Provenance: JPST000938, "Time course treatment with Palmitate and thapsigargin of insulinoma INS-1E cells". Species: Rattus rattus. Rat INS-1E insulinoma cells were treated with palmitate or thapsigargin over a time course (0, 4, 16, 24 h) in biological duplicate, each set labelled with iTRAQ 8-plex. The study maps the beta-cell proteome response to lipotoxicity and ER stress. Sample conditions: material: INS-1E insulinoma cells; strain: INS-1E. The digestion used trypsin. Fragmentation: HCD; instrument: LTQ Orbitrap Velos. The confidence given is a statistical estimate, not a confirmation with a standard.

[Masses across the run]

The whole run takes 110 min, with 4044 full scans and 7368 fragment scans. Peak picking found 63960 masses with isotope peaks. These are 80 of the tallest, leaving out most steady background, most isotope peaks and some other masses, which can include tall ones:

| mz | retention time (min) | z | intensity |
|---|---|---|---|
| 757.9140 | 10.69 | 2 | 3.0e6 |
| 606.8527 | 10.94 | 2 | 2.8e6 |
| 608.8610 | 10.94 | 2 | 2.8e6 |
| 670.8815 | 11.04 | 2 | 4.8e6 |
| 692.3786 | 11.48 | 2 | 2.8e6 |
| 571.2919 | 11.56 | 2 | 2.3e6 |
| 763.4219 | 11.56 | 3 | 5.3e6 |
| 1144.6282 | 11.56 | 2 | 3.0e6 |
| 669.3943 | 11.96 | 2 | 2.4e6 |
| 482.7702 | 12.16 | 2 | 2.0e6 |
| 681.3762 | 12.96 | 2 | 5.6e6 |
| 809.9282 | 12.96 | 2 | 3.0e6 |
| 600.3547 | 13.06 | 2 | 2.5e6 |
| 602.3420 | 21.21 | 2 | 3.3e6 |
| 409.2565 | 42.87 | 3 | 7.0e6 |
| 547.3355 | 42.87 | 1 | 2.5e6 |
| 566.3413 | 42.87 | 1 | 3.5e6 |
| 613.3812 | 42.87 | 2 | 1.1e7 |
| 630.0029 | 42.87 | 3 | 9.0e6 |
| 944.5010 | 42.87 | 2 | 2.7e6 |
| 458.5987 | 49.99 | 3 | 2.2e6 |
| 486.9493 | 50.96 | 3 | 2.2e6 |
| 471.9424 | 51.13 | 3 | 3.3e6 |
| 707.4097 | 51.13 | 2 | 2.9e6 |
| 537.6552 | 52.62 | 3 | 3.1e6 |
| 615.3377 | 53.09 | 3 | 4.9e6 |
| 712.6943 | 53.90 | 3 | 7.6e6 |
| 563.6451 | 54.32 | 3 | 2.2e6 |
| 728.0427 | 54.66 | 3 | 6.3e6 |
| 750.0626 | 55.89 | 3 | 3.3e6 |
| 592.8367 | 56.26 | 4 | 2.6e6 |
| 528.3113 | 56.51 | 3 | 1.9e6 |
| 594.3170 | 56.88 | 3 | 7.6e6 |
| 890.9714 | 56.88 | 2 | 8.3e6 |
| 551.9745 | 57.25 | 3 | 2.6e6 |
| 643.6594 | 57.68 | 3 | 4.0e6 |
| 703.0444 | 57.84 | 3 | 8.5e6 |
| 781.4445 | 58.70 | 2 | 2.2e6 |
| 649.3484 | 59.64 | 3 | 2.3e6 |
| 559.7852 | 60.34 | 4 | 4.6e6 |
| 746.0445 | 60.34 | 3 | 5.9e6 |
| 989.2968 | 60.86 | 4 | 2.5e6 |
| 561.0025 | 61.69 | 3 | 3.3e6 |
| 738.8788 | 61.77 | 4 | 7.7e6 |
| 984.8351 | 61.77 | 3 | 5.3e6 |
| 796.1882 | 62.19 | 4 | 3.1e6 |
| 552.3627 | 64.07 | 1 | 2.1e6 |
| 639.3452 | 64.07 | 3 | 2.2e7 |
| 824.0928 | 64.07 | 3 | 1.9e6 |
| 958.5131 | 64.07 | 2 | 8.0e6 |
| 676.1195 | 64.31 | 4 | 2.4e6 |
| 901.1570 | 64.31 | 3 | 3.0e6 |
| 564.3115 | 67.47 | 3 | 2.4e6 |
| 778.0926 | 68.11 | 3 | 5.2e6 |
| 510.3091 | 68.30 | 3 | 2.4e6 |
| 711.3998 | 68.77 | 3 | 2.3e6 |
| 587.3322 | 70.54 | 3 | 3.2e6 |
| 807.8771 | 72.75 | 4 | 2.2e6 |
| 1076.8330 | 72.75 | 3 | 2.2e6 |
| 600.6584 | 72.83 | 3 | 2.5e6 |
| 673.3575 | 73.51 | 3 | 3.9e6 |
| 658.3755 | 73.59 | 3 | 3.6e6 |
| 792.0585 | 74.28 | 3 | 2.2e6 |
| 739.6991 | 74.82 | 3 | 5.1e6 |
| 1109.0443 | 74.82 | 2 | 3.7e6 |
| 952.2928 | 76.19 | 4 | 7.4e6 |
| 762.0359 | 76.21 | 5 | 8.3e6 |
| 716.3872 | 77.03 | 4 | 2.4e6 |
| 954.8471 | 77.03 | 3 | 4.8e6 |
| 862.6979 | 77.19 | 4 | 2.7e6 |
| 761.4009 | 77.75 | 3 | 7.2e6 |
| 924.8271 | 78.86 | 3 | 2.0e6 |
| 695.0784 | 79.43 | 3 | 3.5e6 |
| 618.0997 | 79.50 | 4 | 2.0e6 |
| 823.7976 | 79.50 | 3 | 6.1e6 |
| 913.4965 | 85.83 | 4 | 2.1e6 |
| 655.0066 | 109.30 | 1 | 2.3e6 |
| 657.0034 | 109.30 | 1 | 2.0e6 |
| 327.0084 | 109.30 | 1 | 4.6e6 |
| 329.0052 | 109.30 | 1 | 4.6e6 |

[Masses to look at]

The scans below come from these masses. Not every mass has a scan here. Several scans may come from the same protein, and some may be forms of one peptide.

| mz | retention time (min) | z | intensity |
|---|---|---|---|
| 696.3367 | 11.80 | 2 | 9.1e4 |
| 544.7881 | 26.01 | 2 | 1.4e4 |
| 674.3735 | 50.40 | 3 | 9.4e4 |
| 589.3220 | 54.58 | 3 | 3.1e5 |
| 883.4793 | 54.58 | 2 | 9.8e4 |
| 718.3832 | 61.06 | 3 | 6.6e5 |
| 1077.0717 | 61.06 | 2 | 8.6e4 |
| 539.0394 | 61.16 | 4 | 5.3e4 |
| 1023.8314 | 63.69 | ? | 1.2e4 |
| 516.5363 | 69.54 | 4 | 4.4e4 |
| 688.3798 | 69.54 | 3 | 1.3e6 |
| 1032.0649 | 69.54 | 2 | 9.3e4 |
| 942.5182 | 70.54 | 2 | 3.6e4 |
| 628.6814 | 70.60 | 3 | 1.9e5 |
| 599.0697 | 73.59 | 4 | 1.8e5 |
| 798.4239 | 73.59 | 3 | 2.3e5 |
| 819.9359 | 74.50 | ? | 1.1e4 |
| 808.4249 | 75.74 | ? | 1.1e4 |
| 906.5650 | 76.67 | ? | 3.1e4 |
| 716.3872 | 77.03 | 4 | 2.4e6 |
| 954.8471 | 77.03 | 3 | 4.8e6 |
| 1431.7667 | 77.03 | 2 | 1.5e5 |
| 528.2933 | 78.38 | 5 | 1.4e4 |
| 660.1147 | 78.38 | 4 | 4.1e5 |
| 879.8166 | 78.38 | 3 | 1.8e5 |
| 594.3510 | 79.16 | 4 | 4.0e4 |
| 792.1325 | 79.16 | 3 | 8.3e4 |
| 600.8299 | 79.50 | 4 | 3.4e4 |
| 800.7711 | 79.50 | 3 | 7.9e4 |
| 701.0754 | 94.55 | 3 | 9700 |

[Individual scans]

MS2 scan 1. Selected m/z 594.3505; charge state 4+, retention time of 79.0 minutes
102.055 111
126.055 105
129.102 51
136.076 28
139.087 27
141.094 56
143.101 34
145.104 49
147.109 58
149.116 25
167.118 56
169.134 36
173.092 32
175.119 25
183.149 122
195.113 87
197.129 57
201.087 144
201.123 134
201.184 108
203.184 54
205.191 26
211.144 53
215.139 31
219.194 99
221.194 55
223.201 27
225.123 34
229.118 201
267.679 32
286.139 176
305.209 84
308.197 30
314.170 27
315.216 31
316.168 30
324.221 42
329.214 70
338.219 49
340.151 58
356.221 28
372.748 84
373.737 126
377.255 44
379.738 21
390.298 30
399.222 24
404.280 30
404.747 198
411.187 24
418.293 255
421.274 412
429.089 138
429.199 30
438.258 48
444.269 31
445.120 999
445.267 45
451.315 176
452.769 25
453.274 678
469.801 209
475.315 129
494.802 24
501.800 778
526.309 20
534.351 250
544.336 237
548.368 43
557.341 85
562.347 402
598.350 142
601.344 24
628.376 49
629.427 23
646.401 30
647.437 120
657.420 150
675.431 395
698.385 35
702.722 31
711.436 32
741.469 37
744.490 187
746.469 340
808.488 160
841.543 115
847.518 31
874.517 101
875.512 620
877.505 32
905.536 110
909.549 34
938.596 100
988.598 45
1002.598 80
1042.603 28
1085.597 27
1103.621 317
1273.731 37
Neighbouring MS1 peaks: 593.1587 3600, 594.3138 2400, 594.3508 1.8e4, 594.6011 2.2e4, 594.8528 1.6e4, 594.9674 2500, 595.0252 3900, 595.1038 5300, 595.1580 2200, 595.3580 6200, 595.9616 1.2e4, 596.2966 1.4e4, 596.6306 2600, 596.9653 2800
Shortlist:
* [+304.2054]-LGSIAEIDLGVPPPIM[+15.9949]K[+304.2054] - 99%
Peak assignments:
  451.315 y1
  598.350 y2
  711.436 y3
  356.221 y3^2
  808.488 y4
  404.747 y4^2
  905.536 y5
  453.274 y5^2
  1002.598 y6
  501.800 y6^2
  418.293 b1
  475.315 b2
  562.347 b3
  675.431 b4
  746.469 b5
  875.512 b6
  988.598 b7
  1103.621 b8
  1273.731 b10
  324.221 y3-64^2
  744.490 y4-64
  372.748 y4-64^2
  841.543 y5-64
  421.274 y5-64^2
  938.596 y6-64
  469.801 y6-64^2
  544.336 b3-18
  657.420 b4-18
  1085.597 b8-18
  390.298 a1
  534.351 a3
  647.437 a4
  847.518 a6
  167.118 internal-PP-28
  169.134 internal-VP-28
  173.092 internal-AE-28
  183.149 internal-PI-28
  195.113 internal-PP
  197.129 internal-VP
  201.087 internal-AE
  201.123 internal-SI
  211.144 internal-PI
  229.118 internal-ID
  286.139 internal-DLG
  308.197 internal-PPI
  314.170 internal-IAE
  399.222 internal-IDLG
  429.199 internal-AEID
  102.055 Imm-E
  305.209 whole tag

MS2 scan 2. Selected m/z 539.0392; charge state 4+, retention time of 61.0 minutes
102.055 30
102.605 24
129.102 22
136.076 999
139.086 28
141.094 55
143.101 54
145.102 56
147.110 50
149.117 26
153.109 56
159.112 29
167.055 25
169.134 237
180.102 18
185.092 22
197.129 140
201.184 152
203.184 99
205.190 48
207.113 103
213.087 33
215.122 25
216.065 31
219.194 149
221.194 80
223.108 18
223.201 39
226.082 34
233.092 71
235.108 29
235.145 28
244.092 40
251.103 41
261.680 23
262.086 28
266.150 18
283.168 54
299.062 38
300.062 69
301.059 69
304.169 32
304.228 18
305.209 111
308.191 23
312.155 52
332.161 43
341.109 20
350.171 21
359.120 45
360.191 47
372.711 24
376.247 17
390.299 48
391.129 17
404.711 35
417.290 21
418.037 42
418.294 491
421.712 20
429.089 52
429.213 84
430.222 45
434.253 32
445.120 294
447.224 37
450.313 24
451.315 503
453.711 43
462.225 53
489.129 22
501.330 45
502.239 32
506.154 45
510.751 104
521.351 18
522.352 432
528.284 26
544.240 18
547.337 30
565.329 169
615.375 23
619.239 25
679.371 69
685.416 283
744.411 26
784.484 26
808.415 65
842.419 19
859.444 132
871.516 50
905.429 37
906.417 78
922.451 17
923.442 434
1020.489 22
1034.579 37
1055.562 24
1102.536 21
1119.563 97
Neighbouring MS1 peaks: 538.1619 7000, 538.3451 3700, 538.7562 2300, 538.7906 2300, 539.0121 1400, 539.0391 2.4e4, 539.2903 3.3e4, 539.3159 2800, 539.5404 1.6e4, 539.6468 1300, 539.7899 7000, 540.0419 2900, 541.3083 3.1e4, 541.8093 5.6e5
Shortlist:
* [+304.2054]-LM[+15.9949]NEDPVYSVYAK[+304.2054] - 99%
Peak assignments:
  451.315 y1
  522.352 y2
  261.680 y2^2
  685.416 y3
  784.484 y4
  871.516 y5
  1034.579 y6
  418.294 b1
  565.329 b2
  679.371 b3
  808.415 b4
  923.442 b5
  1020.489 b6
  1119.563 b7
  501.330 b2-64
  615.375 b3-64
  744.411 b4-64
  859.444 b5-64
  905.429 b5-18
  906.417 b5-17
  1055.562 b7-64
  1102.536 b7-17
  390.299 a1
  169.134 internal-PV-28
  185.092 internal-DP-28
  197.129 internal-PV
  207.113 internal-YA-28
  213.087 internal-DP
  223.108 internal-YS-28
  226.082 internal-NE-18
  233.092 internal-YS-18
  235.108 internal-YA
  244.092 internal-NE
  251.103 internal-YS
  262.086 internal-M[+15.9949]N
  312.155 internal-DPV
  332.161 internal-VYS-18
  341.109 internal-NED-18
  350.171 internal-VYS
  359.120 internal-NED
  360.191 internal-PVY
  391.129 internal-M[+15.9949]NE
  447.224 internal-PVYS
  506.154 internal-M[+15.9949]NED
  102.055 Imm-E
  136.076 Imm-Y
  305.209 whole tag

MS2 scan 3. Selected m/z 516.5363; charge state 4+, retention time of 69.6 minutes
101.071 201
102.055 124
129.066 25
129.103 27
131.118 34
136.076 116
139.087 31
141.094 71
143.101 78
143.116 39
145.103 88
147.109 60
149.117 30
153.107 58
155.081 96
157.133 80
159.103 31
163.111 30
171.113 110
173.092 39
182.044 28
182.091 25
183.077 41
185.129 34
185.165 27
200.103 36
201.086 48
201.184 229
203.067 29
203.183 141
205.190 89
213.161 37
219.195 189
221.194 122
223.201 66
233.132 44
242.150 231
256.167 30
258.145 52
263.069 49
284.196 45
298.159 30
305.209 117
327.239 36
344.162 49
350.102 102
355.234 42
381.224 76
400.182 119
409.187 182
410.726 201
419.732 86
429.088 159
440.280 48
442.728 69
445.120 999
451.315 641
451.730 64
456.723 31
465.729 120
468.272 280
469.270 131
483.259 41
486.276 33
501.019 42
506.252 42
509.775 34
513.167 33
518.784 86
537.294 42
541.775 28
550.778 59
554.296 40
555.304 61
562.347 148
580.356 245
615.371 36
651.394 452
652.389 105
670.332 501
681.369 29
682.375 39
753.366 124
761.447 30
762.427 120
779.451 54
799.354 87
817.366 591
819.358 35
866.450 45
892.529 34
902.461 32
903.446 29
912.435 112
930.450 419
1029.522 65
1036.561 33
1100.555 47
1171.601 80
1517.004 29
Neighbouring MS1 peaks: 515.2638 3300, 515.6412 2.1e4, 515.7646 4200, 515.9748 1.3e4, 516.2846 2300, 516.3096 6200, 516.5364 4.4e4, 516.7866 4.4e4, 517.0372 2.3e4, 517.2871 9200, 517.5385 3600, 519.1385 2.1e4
Shortlist:
* [+304.2054]-YSDM[+15.9949]IVAAIQAEK[+304.2054] - 99%
Peak assignments:
  451.315 y1
  580.356 y2
  651.394 y3
  779.451 y4
  892.529 y5
  468.272 b1
  555.304 b2
  670.332 b3
  817.366 b4
  930.450 b5
  1029.522 b6
  1100.555 b7
  1171.601 b8
  562.347 y2-18
  761.447 y4-18
  762.427 y4-17
  381.224 y4-18^2
  615.371 y9-17^2
  537.294 b2-18
  753.366 b4-64
  799.354 b4-18
  866.450 b5-64
  912.435 b5-18
  1036.561 b7-64
  440.280 a1
  902.461 a5
  143.116 internal-VA-28
  157.133 internal-AI-28
  171.113 internal-VA
  173.092 internal-AE-28
  183.077 internal-AE-18
  185.129 internal-AI
  185.165 internal-IV-28
  200.103 internal-QA
  201.086 internal-AE
  203.067 internal-SD
  213.161 internal-IV
  242.150 internal-IQ
  256.167 internal-AAI
  263.069 internal-DM[+15.9949]
  284.196 internal-IVA
  350.102 internal-SDM[+15.9949]
  355.234 internal-IVAA
  101.071 Imm-Q
  102.055 Imm-E
  136.076 Imm-Y
  305.209 whole tag
  469.270 b1+i
  652.389 y3+i

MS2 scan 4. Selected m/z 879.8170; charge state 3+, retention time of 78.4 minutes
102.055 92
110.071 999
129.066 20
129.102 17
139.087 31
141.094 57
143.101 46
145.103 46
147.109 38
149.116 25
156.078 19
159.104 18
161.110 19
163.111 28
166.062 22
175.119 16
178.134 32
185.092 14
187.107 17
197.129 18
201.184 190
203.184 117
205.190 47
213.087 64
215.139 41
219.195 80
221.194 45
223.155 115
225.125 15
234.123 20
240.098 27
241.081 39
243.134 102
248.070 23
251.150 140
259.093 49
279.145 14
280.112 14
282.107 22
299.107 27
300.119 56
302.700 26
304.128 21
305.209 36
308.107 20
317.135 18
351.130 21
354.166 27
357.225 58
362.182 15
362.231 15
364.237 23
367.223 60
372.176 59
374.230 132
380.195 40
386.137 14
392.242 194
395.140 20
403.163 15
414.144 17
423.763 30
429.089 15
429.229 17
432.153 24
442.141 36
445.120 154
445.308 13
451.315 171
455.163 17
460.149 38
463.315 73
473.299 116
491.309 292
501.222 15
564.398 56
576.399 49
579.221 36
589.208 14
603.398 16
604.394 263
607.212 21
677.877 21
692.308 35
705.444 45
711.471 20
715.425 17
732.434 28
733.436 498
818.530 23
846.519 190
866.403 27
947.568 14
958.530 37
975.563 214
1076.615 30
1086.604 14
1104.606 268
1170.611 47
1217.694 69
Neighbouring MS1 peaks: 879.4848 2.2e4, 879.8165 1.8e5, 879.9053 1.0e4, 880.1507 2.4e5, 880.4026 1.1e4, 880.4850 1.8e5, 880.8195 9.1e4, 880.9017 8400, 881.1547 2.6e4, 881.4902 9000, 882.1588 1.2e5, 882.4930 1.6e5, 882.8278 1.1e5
Shortlist:
* [+304.2054]-SVIELEELHLPDSC[+57.0215]FLK[+304.2054] - 99%
Peak assignments:
  451.315 y1
  564.398 y2
  711.471 y3
  958.530 y5
  1170.611 y7
  392.242 b1
  491.309 b2
  604.394 b3
  733.436 b4
  846.519 b5
  975.563 b6
  1104.606 b7
  1217.694 b8
  677.877 b9^2
  473.299 b2-18
  715.425 b4-18
  1086.604 b7-18
  463.315 a2
  576.399 a3
  705.444 a4
  818.530 a5
  947.568 a6
  1076.615 a7
  185.092 internal-PD-28
  213.087 internal-PD
  215.139 internal-IE-28
  223.155 internal-LH-28
  225.125 internal-IE-18
  241.081 internal-EE-18
  243.134 internal-IE
  248.070 internal-SC[+57.0215]
  251.150 internal-LH
  259.093 internal-EE
  280.112 internal-C[+57.0215]F-28
  282.107 internal-PDS-18
  300.119 internal-PDS
  308.107 internal-C[+57.0215]F
  354.166 internal-ELE-18
  362.182 internal-ELH-18
  364.237 internal-LHL
  372.176 internal-ELE
  380.195 internal-ELH
  395.140 internal-SC[+57.0215]F
  460.149 internal-PDSC[+57.0215]
  501.222 internal-ELEE
  607.212 internal-PDSC[+57.0215]F
  102.055 Imm-E
  110.071 Imm-H
  305.209 whole tag

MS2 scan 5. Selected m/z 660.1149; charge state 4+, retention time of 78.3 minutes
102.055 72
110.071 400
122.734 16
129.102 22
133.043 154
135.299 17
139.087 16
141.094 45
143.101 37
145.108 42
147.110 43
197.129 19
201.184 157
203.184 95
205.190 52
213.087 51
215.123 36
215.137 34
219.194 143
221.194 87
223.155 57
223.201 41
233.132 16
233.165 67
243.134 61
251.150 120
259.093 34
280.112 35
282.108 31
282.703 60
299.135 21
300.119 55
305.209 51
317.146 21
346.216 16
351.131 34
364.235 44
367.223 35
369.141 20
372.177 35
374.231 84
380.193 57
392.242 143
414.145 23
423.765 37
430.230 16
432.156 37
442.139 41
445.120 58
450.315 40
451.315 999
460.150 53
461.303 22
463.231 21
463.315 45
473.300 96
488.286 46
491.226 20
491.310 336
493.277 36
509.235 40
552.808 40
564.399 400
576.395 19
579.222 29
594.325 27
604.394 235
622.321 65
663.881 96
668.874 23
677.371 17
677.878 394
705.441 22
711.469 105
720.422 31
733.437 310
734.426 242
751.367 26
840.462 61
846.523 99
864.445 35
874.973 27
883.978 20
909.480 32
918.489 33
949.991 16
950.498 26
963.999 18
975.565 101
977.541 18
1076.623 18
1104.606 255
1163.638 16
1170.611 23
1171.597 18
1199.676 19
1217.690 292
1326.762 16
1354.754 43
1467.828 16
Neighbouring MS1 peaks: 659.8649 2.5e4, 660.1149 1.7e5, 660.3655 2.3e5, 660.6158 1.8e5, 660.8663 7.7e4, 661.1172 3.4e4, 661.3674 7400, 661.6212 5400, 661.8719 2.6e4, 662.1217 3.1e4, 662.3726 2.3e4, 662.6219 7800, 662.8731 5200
The same neutral mass as scan 4, in a different charge state and at about the same time. The peaks in common include that scan's b6, b7, b8, b9^2, y1, y2, y3 and y7.
Shortlist:
* [+304.2054]-SVIELEELHLPDSC[+57.0215]FLK[+304.2054] - 99%
Peak assignments:
  451.315 y1
  564.399 y2
  282.703 y2^2
  711.469 y3
  1170.611 y7
  392.242 b1
  491.310 b2
  604.394 b3
  733.437 b4
  846.523 b5
  975.565 b6
  1104.606 b7
  1217.690 b8
  1354.754 b9
  677.878 b9^2
  1467.828 b10
  734.426 b10^2
  840.462 b12^2
  883.978 b13^2
  963.999 b14^2
  473.300 b2-18
  1199.676 b8-18
  668.874 b9-18^2
  874.973 b13-18^2
  463.315 a2
  576.395 a3
  705.441 a4
  1076.623 a7
  1326.762 a9
  213.087 internal-PD
  215.137 internal-IE-28
  223.155 internal-LH-28
  243.134 internal-IE
  251.150 internal-LH
  259.093 internal-EE
  282.108 internal-PDS-18
  300.119 internal-PDS
  364.235 internal-LHL
  372.177 internal-ELE
  380.193 internal-ELH
  460.150 internal-PDSC[+57.0215]
  463.231 internal-HLPD
  493.277 internal-ELHL
  509.235 internal-EELH
  102.055 Imm-E
  110.071 Imm-H
  133.043 Imm-C(cam)
  305.209 whole tag
  1171.597 y7+i

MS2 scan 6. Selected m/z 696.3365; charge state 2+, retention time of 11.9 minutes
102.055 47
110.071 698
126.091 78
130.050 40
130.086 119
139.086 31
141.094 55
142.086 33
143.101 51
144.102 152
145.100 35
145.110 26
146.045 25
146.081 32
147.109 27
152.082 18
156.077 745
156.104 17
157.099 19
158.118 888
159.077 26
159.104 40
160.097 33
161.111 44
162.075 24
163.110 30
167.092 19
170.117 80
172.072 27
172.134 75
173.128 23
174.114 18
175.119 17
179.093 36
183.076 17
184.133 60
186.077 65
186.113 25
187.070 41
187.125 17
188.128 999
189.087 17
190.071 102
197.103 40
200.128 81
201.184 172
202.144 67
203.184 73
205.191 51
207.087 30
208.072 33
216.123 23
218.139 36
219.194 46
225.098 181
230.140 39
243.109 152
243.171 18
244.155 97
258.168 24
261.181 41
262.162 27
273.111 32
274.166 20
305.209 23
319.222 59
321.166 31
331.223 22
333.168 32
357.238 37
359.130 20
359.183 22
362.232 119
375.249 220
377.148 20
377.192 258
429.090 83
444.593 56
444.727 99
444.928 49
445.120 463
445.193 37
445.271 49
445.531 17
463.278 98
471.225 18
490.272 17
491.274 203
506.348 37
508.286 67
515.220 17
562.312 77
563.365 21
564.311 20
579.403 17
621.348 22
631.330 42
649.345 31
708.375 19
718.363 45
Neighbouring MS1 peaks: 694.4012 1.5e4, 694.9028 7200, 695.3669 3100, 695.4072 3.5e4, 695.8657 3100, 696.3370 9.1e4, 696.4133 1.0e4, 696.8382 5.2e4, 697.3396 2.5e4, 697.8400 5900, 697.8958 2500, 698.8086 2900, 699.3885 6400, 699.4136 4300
Shortlist:
* [+304.2054]-GEASSLNGESH - 99%
Peak assignments:
  156.077 y1
  243.109 y2
  362.232 b1
  491.274 b2
  562.312 b3
  649.345 b4
  225.098 y2-18
  631.330 b4-18
  718.363 b5-18
  463.278 a2
  621.348 a4
  102.055 Imm-E
  110.071 Imm-H
  305.209 whole tag

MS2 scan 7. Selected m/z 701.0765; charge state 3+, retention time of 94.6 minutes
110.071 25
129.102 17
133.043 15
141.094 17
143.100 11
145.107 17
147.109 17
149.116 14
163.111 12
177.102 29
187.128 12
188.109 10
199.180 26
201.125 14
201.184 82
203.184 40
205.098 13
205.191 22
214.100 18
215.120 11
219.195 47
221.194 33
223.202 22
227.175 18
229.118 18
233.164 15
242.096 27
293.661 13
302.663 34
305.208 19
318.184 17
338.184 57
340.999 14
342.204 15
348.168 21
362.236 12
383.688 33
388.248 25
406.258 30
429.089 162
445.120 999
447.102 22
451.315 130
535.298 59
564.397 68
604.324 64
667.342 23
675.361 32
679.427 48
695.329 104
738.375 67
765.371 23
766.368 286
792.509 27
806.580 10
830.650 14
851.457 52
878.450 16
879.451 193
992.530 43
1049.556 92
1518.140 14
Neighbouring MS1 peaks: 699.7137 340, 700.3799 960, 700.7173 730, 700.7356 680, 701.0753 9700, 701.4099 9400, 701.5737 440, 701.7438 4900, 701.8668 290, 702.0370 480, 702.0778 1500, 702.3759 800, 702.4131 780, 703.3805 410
Shortlist:
* [+304.2054]-TEC[+57.0215]ALLGFLLDLK[+304.2054] - 60%
* [+304.2054]-TEC[+57.0215]ALLGFILDLK[+304.2054] - 40%
The sequence fits with Ile and with Leu.
Peak assignments (first sequence):
  451.315 y1
  564.397 y2
  679.427 y3
  792.509 y4
  406.258 b1
  535.298 b2
  695.329 b3
  766.368 b4
  879.451 b5
  992.530 b6
  1049.556 b7
  388.248 y4-17^2
  667.342 a3
  738.375 a4
  851.457 a5
  318.184 internal-LGF
  342.204 internal-LLD
  133.043 Imm-C(cam)
  305.208 whole tag

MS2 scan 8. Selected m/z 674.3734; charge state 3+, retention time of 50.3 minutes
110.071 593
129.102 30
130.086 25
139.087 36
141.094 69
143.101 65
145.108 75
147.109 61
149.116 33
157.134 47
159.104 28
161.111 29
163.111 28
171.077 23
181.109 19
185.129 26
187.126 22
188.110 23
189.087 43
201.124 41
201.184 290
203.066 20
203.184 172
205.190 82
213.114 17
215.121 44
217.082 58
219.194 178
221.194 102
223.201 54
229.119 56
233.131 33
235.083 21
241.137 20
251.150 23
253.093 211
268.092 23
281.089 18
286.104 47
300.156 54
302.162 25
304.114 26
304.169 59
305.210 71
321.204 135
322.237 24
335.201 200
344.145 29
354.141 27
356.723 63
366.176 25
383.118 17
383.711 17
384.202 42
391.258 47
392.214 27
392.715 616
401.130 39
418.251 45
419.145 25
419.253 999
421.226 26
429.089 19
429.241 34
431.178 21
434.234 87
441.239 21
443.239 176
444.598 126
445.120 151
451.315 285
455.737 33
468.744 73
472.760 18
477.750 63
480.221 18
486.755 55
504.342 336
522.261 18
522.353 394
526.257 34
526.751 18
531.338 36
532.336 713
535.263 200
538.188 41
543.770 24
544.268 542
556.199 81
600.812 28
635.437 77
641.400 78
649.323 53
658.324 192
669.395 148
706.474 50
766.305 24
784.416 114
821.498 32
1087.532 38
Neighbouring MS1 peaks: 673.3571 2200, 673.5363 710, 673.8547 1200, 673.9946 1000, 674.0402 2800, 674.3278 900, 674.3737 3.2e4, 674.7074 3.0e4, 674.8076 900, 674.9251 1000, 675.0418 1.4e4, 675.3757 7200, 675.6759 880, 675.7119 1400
Shortlist:
* [+304.2054]-NIHDTSDLDAIAK[+304.2054] - 99%
Peak assignments:
  451.315 y1
  522.353 y2
  635.437 y3
  706.474 y4
  821.498 y5
  419.253 b1
  532.336 b2
  669.395 b3
  335.201 b3^2
  784.416 b4
  392.715 b4^2
  443.239 b5^2
  486.755 b6^2
  1087.532 b7
  544.268 b7^2
  600.812 b8^2
  658.324 b9^2
  383.711 b4-18^2
  384.202 b4-17^2
  434.234 b5-18^2
  477.750 b6-18^2
  535.263 b7-18^2
  649.323 b9-18^2
  391.258 a1
  504.342 a2
  641.400 a3
  157.134 internal-AI-28
  171.077 internal-TS-18
  185.129 internal-AI
  189.087 internal-TS
  201.124 internal-DL-28
  203.066 internal-SD
  217.082 internal-DT
  229.119 internal-DL
  251.150 internal-IH
  253.093 internal-HD
  286.104 internal-DTS-18
  300.156 internal-LDA
  304.114 internal-DTS
  344.145 internal-DLD
  354.141 internal-HDT
  366.176 internal-IHD
  419.145 internal-DTSD
  431.178 internal-SDLD
  110.071 Imm-H
  305.210 whole tag

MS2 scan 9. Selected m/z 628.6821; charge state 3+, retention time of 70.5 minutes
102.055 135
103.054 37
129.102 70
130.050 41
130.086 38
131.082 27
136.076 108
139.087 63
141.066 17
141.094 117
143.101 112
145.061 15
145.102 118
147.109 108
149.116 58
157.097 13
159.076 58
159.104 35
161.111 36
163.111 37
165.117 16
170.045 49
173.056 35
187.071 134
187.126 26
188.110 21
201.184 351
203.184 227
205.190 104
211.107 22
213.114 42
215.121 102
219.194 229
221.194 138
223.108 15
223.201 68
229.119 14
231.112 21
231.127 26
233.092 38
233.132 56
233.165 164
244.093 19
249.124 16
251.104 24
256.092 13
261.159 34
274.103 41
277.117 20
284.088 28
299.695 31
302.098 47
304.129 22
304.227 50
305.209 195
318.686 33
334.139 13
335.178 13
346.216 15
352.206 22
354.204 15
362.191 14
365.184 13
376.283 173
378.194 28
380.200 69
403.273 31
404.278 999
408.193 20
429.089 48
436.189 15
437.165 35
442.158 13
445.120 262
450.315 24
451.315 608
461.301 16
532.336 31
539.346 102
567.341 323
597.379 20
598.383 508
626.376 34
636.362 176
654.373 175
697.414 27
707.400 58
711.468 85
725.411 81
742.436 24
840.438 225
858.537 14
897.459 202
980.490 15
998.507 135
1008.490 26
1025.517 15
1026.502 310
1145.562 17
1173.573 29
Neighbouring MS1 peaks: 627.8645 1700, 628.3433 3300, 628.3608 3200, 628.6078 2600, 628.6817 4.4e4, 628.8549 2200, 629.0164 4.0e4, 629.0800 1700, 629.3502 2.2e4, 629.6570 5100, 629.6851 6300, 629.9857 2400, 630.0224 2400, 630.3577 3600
Shortlist:
* [+304.2054]-VYSADGEFLFK[+304.2054] - 99%
Peak assignments:
  451.315 y1
  598.383 y2
  299.695 y2^2
  711.468 y3
  858.537 y4
  404.278 b1
  567.341 b2
  654.373 b3
  725.411 b4
  840.438 b5
  897.459 b6
  1026.502 b7
  1173.573 b8
  636.362 b3-18
  707.400 b4-18
  1008.490 b7-18
  376.283 a1
  539.346 a2
  626.376 a3
  697.414 a4
  998.507 a7
  1145.562 a8
  131.082 internal-SA-28
  141.066 internal-SA-18
  145.061 internal-DG-28
  159.076 internal-SA
  173.056 internal-DG
  187.071 internal-AD
  223.108 internal-YS-28
  233.092 internal-YS-18
  233.165 internal-FL-28
  244.093 internal-ADG
  249.124 internal-EF-28
  251.104 internal-YS
  256.092 internal-SAD-18
  261.159 internal-FL
  274.103 internal-SAD
  277.117 internal-EF
  284.088 internal-DGE-18
  302.098 internal-DGE
  334.139 internal-GEF
  437.165 internal-YSAD
  102.055 Imm-E
  136.076 Imm-Y
  305.209 whole tag

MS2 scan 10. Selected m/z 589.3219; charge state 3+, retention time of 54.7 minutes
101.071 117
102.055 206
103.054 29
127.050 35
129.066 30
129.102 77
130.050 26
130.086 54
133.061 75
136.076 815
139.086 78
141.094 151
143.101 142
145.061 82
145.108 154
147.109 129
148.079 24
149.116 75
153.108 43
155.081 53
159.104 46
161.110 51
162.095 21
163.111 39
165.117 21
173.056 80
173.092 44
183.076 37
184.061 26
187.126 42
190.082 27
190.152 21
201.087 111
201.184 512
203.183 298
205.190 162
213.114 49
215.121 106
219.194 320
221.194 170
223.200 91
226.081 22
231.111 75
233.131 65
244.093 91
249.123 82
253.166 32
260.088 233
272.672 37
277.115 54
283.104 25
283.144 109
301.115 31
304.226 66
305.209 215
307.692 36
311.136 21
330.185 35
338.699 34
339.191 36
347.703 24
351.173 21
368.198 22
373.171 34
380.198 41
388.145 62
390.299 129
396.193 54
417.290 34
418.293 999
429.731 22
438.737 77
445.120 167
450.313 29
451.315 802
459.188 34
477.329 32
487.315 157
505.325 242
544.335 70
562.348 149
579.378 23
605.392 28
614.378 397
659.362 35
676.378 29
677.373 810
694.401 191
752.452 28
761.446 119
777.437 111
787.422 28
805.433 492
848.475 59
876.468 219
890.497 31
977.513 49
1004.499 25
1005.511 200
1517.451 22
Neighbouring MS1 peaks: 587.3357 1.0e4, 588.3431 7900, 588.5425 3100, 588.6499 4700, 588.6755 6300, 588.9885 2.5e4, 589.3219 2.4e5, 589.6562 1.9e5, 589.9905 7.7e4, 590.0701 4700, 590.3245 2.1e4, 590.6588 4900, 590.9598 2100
Shortlist:
* [+304.2054]-LSGDQAEFYK[+304.2054] - 99%
Peak assignments:
  451.315 y1
  614.378 y2
  307.692 y2^2
  761.446 y3
  418.293 b1
  505.325 b2
  562.348 b3
  677.373 b4
  805.433 b5
  876.468 b6
  1005.511 b7
  487.315 b2-18
  544.335 b3-18
  659.362 b4-18
  787.422 b5-18
  390.299 a1
  477.329 a2
  777.437 a5
  848.475 a6
  977.513 a7
  127.050 internal-SG-18
  145.061 internal-SG
  173.056 internal-GD
  173.092 internal-AE-28
  183.076 internal-AE-18
  201.087 internal-AE
  244.093 internal-DQ
  249.123 internal-EF-28
  260.088 internal-SGD
  277.115 internal-EF
  283.144 internal-FY-28
  301.115 internal-GDQ
  311.136 internal-FY
  388.145 internal-SGDQ
  101.071 Imm-Q
  102.055 Imm-E
  136.076 Imm-Y
  305.209 whole tag

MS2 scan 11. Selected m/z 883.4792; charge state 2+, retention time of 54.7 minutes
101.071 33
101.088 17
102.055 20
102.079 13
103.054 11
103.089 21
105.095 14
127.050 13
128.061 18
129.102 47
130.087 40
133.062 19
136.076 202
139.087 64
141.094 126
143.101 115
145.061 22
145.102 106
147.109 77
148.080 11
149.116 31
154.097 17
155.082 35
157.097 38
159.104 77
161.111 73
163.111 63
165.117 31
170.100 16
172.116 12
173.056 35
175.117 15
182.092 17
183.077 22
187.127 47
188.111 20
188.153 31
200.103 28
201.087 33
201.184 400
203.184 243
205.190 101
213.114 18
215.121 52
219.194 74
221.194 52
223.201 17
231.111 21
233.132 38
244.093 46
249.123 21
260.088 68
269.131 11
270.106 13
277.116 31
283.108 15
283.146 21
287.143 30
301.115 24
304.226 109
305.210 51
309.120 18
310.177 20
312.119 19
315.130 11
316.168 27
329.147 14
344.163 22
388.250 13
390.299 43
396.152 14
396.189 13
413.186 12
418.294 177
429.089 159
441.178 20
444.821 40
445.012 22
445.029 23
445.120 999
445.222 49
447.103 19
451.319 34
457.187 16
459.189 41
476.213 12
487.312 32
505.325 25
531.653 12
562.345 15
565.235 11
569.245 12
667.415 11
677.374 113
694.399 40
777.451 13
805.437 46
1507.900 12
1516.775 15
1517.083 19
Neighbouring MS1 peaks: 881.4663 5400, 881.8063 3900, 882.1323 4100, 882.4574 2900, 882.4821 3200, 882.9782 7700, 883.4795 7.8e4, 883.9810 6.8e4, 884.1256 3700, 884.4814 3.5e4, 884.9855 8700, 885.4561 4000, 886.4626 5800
Same neutral mass as scan 10, in a different charge state and at about the same time. Recurring here: that scan's b1, b2, b3, b4, b5 and y1.
Shortlist:
* [+304.2054]-LSGDQAEFYK[+304.2054] - 90%
Peak assignments:
  451.319 y1
  418.294 b1
  505.325 b2
  562.345 b3
  677.374 b4
  805.437 b5
  487.312 b2-18
  390.299 a1
  101.071 Imm-Q
  102.055 Imm-E
  136.076 Imm-Y
  305.210 whole tag

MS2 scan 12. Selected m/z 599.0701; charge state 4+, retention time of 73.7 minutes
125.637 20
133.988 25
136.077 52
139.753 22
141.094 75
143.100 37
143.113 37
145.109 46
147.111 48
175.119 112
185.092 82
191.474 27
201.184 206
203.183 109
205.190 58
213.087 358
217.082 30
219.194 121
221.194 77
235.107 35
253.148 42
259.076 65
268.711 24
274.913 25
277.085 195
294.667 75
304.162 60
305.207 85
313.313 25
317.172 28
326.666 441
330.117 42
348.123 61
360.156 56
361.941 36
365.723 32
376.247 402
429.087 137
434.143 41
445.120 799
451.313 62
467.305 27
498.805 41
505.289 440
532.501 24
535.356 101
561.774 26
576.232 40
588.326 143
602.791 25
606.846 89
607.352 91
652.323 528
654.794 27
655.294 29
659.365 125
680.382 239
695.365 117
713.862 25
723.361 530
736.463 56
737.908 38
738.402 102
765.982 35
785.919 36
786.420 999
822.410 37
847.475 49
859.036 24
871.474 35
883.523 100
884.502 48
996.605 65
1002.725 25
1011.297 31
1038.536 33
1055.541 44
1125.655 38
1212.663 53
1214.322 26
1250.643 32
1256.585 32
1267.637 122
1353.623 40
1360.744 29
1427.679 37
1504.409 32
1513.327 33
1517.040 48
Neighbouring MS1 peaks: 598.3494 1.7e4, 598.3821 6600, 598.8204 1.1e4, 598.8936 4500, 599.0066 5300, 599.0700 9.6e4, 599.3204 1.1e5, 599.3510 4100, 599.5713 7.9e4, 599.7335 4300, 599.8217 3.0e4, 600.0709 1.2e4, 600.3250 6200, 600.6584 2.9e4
Shortlist:
* [+304.2054]-AEM[+15.9949]AVPDFSELFK[+304.2054]ER - 99%
Peak assignments:
  175.119 y1
  304.162 y2
  736.463 y3
  883.523 y4
  996.605 y5
  498.805 y5^2
  1125.655 y6
  1212.663 y7
  606.846 y7^2
  680.382 y8^2
  737.908 y9^2
  786.420 y10^2
  871.474 y12^2
  376.247 b1
  505.289 b2
  652.323 b3
  723.361 b4
  822.410 b5
  588.326 b3-64
  659.365 b4-64
  695.365 a4
  185.092 internal-PD-28
  213.087 internal-PD
  217.082 internal-SE
  235.107 internal-FS
  259.076 internal-EM[+15.9949]-18
  277.085 internal-EM[+15.9949]
  348.123 internal-EM[+15.9949]A
  360.156 internal-PDF
  576.232 internal-PDFSE
  305.207 whole tag
  607.352 y7^2+i

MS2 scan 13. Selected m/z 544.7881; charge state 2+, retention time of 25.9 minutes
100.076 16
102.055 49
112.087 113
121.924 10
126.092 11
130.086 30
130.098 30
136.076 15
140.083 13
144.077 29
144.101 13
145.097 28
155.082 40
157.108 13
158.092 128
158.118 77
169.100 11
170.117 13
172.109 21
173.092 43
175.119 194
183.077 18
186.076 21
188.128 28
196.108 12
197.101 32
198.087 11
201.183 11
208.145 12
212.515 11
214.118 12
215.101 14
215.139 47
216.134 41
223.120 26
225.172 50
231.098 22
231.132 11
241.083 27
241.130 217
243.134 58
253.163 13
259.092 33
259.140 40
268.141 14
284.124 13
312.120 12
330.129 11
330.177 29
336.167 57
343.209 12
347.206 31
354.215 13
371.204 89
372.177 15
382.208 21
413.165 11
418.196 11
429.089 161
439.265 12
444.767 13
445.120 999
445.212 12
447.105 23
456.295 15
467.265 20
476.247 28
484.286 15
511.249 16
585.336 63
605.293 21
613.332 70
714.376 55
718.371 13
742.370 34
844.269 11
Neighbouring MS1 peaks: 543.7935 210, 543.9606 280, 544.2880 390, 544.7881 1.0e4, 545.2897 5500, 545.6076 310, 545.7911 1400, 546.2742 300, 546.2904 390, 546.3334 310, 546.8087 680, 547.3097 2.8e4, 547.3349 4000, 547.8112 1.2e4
Shortlist:
* [+42.0106]-ATRLEEATR - 99%
Peak assignments:
  175.119 y1
  347.206 y3
  476.247 y4
  605.293 y5
  718.371 y6
  215.101 b2
  371.204 b3
  484.286 b4
  613.332 b5
  742.370 b6
  157.108 y1-18
  158.092 y1-17
  259.140 y2-17
  330.177 y3-17
  467.265 b4-17
  343.209 a3
  456.295 a4
  585.336 a5
  714.376 a6
  312.120 internal-EEA-18
  330.129 internal-EEA
  372.177 internal-LEE
  102.055 Imm-E
  112.087 Imm-R-17

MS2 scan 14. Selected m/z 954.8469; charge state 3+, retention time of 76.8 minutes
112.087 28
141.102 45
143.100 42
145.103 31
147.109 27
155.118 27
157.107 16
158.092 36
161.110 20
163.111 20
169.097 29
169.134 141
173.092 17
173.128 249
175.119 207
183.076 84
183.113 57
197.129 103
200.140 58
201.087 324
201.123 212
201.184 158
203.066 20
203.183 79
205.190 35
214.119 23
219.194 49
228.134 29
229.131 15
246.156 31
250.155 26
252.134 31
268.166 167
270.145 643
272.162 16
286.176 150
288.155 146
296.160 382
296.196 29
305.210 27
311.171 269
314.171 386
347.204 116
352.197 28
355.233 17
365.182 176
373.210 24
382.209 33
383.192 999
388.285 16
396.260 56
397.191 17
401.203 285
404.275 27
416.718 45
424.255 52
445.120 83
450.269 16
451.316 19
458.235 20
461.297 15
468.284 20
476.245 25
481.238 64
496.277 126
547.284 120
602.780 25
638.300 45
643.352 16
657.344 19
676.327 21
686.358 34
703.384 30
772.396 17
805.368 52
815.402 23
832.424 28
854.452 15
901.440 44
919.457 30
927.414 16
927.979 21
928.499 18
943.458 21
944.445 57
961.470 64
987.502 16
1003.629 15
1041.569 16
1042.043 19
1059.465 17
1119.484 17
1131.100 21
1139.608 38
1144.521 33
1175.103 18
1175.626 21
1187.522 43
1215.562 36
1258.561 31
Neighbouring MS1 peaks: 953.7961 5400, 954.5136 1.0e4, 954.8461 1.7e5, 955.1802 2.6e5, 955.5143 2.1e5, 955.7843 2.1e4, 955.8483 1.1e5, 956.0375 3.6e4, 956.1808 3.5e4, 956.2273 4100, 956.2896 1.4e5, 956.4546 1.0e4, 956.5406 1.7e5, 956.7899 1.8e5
Shortlist:
* [+42.0106]-ASLSLAPVNIFK[+304.2054]AGADEERAETAR - 99%
Peak assignments:
  175.119 y1
  246.156 y2
  347.204 y3
  476.245 y4
  547.284 y5
  703.384 y6
  352.197 y6^2
  832.424 y7
  416.718 y7^2
  961.470 y8
  481.238 y8^2
  602.780 y11^2
  638.300 y12^2
  854.452 y13^2
  927.979 y14^2
  1139.608 y18^2
  201.087 b2
  314.171 b3
  401.203 b4
  157.107 y1-18
  158.092 y1-17
  229.131 y2-17
  458.235 y4-18
  686.358 y6-17
  815.402 y7-17
  943.458 y8-18
  944.445 y8-17
  1059.465 y9-17
  1187.522 y11-17
  1258.561 y12-17
  1131.100 y18-17^2
  183.076 b2-18
  296.160 b3-18
  383.192 b4-18
  496.277 b5-18
  173.092 a2
  286.176 a3
  373.210 a4
  141.102 internal-AP-28
  169.097 internal-AP
  169.134 internal-PV-28
  173.128 internal-SL-28
  183.113 internal-SL-18
  197.129 internal-PV
  200.140 internal-NI-28
  201.123 internal-SL
  214.119 internal-VN
  228.134 internal-NI
  268.166 internal-APV
  270.145 internal-SLS-18
  272.162 internal-SLA
  288.155 internal-SLS
  311.171 internal-PVN
  382.209 internal-APVN
  424.255 internal-PVNI
  1003.629 internal-PVNIFK[+304.2054]
  112.087 Imm-R-17
  305.210 whole tag

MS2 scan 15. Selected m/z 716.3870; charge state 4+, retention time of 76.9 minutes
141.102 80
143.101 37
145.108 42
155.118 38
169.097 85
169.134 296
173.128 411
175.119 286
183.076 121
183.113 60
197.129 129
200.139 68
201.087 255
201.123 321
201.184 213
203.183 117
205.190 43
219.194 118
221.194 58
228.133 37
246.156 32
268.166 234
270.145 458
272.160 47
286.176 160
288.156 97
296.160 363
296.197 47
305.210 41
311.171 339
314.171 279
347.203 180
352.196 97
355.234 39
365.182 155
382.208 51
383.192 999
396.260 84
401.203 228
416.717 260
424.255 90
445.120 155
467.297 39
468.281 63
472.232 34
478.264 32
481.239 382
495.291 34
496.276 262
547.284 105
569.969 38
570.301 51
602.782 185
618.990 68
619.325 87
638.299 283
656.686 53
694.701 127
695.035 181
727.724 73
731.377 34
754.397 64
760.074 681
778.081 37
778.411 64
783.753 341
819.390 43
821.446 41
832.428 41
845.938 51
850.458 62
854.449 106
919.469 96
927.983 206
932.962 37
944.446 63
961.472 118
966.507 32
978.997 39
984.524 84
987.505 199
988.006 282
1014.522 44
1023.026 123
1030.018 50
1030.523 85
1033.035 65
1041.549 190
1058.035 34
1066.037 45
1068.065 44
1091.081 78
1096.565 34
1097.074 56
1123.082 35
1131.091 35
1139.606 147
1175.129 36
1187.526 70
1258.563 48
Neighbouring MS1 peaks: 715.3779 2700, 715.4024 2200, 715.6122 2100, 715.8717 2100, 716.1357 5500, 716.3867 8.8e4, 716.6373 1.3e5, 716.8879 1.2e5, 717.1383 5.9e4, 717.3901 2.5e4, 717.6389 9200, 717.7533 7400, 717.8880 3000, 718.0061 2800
The same neutral mass as scan 14, in a different charge state and at about the same time. The peaks in common include scan 14's y7^2, y8, y8^2, y11^2, y12^2, y13^2, y14^2 and y18^2.
Shortlist:
* [+42.0106]-ASLSLAPVNIFK[+304.2054]AGADEERAETAR - 99%
Peak assignments:
  175.119 y1
  246.156 y2
  347.203 y3
  547.284 y5
  352.196 y6^2
  832.428 y7
  416.717 y7^2
  961.472 y8
  481.239 y8^2
  602.782 y11^2
  638.299 y12^2
  854.449 y13^2
  569.969 y13^3
  927.983 y14^2
  618.990 y14^3
  984.524 y15^2
  656.686 y15^3
  1041.549 y16^2
  694.701 y16^3
  1091.081 y17^2
  727.724 y17^3
  1139.606 y18^2
  760.074 y18^3
  1175.129 y19^2
  783.753 y19^3
  821.446 y20^3
  850.458 y21^3
  201.087 b2
  314.171 b3
  401.203 b4
  944.446 y8-17
  472.232 y8-18^2
  1187.526 y11-17
  1258.563 y12-17
  845.938 y13-17^2
  919.469 y14-17^2
  1033.035 y16-17^2
  1131.091 y18-17^2
  183.076 b2-18
  296.160 b3-18
  496.276 b5-18
  286.176 a3
  141.102 internal-AP-28
  169.097 internal-AP
  169.134 internal-PV-28
  173.128 internal-SL-28
  183.113 internal-SL-18
  197.129 internal-PV
  200.139 internal-NI-28
  201.123 internal-SL
  228.133 internal-NI
  268.166 internal-APV
  270.145 internal-SLS-18
  272.160 internal-SLA
  288.156 internal-SLS
  311.171 internal-PVN
  382.208 internal-APVN
  424.255 internal-PVNI
  305.210 whole tag
  570.301 y13^3+i
  619.325 y14^3+i
  695.035 y16^3+i

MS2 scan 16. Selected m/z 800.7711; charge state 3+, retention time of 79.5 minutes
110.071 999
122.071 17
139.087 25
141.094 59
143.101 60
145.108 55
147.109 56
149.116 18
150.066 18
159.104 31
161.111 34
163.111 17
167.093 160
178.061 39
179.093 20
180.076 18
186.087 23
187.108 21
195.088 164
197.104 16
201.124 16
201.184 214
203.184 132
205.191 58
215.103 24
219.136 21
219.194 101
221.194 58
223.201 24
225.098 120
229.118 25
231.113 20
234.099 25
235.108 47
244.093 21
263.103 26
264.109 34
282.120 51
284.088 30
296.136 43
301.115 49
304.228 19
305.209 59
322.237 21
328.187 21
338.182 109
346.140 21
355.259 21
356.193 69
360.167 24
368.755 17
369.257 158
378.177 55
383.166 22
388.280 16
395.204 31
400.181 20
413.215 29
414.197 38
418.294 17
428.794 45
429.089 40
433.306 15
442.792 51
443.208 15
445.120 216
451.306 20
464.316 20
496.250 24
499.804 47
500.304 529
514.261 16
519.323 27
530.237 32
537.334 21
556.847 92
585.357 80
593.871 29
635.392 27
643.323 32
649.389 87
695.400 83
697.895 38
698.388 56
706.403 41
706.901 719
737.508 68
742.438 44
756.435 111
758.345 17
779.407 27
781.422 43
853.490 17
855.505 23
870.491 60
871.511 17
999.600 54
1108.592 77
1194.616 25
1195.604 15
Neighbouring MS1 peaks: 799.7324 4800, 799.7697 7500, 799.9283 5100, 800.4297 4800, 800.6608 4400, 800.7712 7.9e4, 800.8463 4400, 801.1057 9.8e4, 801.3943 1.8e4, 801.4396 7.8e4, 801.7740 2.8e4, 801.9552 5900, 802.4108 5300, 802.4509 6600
Shortlist:
* [+304.2054]-K[+304.2054]FDLGQDVIDFTGHSL - 99%
Peak assignments:
  219.136 y2
  356.193 y3
  413.215 y4
  514.261 y5
  737.508 b1
  369.257 b1^2
  442.792 b2^2
  999.600 b3
  500.304 b3^2
  556.847 b4^2
  585.357 b5^2
  649.389 b6^2
  706.901 b7^2
  756.435 b8^2
  870.491 b10^2
  201.124 y2-18
  338.182 y3-18
  395.204 y4-18
  496.250 y5-18
  643.323 y6-18
  758.345 y7-18
  697.895 b7-18^2
  698.388 b7-17^2
  167.093 internal-GH-28
  186.087 internal-GQ
  187.108 internal-DV-28
  195.088 internal-GH
  197.104 internal-HS-28
  215.103 internal-DV
  225.098 internal-HS
  229.118 internal-DL
  235.108 internal-FD-28
  244.093 internal-QD
  263.103 internal-FD
  264.109 internal-GHS-18
  282.120 internal-GHS
  296.136 internal-TGH
  301.115 internal-GQD
  328.187 internal-DVI
  383.166 internal-TGHS
  400.181 internal-GQDV
  414.197 internal-DLGQ
  443.208 internal-DVID
  110.071 Imm-H
  305.209 whole tag

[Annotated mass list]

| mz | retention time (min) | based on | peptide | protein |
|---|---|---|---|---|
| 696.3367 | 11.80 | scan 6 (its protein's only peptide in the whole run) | [+304.2054]-GEASSLNGESH | Yaf2 (rests on one peptide) |
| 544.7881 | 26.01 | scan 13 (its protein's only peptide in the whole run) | [+42.0106]-ATRLEEATR | Txlng (rests on one peptide) |
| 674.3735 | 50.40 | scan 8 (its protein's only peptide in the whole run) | [+304.2054]-NIHDTSDLDAIAK[+304.2054] | Fam120a (rests on one peptide) |
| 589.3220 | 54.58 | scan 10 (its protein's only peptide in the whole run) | [+304.2054]-LSGDQAEFYK[+304.2054] | Oxa1l (rests on one peptide) |
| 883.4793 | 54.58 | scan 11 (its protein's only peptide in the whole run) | [+304.2054]-LSGDQAEFYK[+304.2054] | Oxa1l (rests on one peptide) |
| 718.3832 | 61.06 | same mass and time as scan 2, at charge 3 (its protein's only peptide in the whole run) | [+304.2054]-LM[+15.9949]NEDPVYSVYAK[+304.2054] | Stam (rests on one peptide) |
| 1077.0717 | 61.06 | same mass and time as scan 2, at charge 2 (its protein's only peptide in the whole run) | [+304.2054]-LM[+15.9949]NEDPVYSVYAK[+304.2054] | Stam (rests on one peptide) |
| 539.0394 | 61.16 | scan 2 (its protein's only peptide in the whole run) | [+304.2054]-LM[+15.9949]NEDPVYSVYAK[+304.2054] | Stam (rests on one peptide) |
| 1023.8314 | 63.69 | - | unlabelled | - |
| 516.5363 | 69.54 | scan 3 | [+304.2054]-YSDM[+15.9949]IVAAIQAEK[+304.2054] | H1-0 |
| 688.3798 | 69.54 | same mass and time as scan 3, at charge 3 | [+304.2054]-YSDM[+15.9949]IVAAIQAEK[+304.2054] | H1-0 |
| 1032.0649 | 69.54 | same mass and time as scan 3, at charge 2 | [+304.2054]-YSDM[+15.9949]IVAAIQAEK[+304.2054] | H1-0 |
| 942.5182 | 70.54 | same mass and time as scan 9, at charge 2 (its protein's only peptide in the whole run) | [+304.2054]-VYSADGEFLFK[+304.2054] | Trim3 (rests on one peptide) |
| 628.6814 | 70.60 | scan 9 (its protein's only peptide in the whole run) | [+304.2054]-VYSADGEFLFK[+304.2054] | Trim3 (rests on one peptide) |
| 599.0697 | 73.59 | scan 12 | [+304.2054]-AEM[+15.9949]AVPDFSELFK[+304.2054]ER | Atp13a1 |
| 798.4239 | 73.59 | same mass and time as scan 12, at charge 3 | [+304.2054]-AEM[+15.9949]AVPDFSELFK[+304.2054]ER | Atp13a1 |
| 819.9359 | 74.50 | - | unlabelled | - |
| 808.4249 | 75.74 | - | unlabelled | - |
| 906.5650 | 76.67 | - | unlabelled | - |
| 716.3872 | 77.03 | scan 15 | [+42.0106]-ASLSLAPVNIFK[+304.2054]AGADEERAETAR | Cct2 |
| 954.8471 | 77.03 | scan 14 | [+42.0106]-ASLSLAPVNIFK[+304.2054]AGADEERAETAR | Cct2 |
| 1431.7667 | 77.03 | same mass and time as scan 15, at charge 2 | [+42.0106]-ASLSLAPVNIFK[+304.2054]AGADEERAETAR | Cct2 |
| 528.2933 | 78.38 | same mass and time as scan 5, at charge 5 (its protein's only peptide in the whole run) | [+304.2054]-SVIELEELHLPDSC[+57.0215]FLK[+304.2054] | Cmss1 (rests on one peptide) |
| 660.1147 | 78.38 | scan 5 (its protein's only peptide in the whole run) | [+304.2054]-SVIELEELHLPDSC[+57.0215]FLK[+304.2054] | Cmss1 (rests on one peptide) |
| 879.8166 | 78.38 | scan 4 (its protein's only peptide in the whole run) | [+304.2054]-SVIELEELHLPDSC[+57.0215]FLK[+304.2054] | Cmss1 (rests on one peptide) |
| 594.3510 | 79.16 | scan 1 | [+304.2054]-LGSIAEIDLGVPPPIM[+15.9949]K[+304.2054] | Srrt |
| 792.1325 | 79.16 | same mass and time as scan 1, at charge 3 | [+304.2054]-LGSIAEIDLGVPPPIM[+15.9949]K[+304.2054] | Srrt |
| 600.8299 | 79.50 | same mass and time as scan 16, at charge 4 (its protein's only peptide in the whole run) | [+304.2054]-K[+304.2054]FDLGQDVIDFTGHSL | Gdi2 (rests on one peptide) |
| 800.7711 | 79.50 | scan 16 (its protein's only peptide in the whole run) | [+304.2054]-K[+304.2054]FDLGQDVIDFTGHSL | Gdi2 (rests on one peptide) |
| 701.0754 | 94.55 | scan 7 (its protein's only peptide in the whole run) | [+304.2054]-TEC[+57.0215]ALLGFLLDLK[+304.2054] (I or L uncertain) | Atp2b1 (or a close relative) (rests on one peptide) |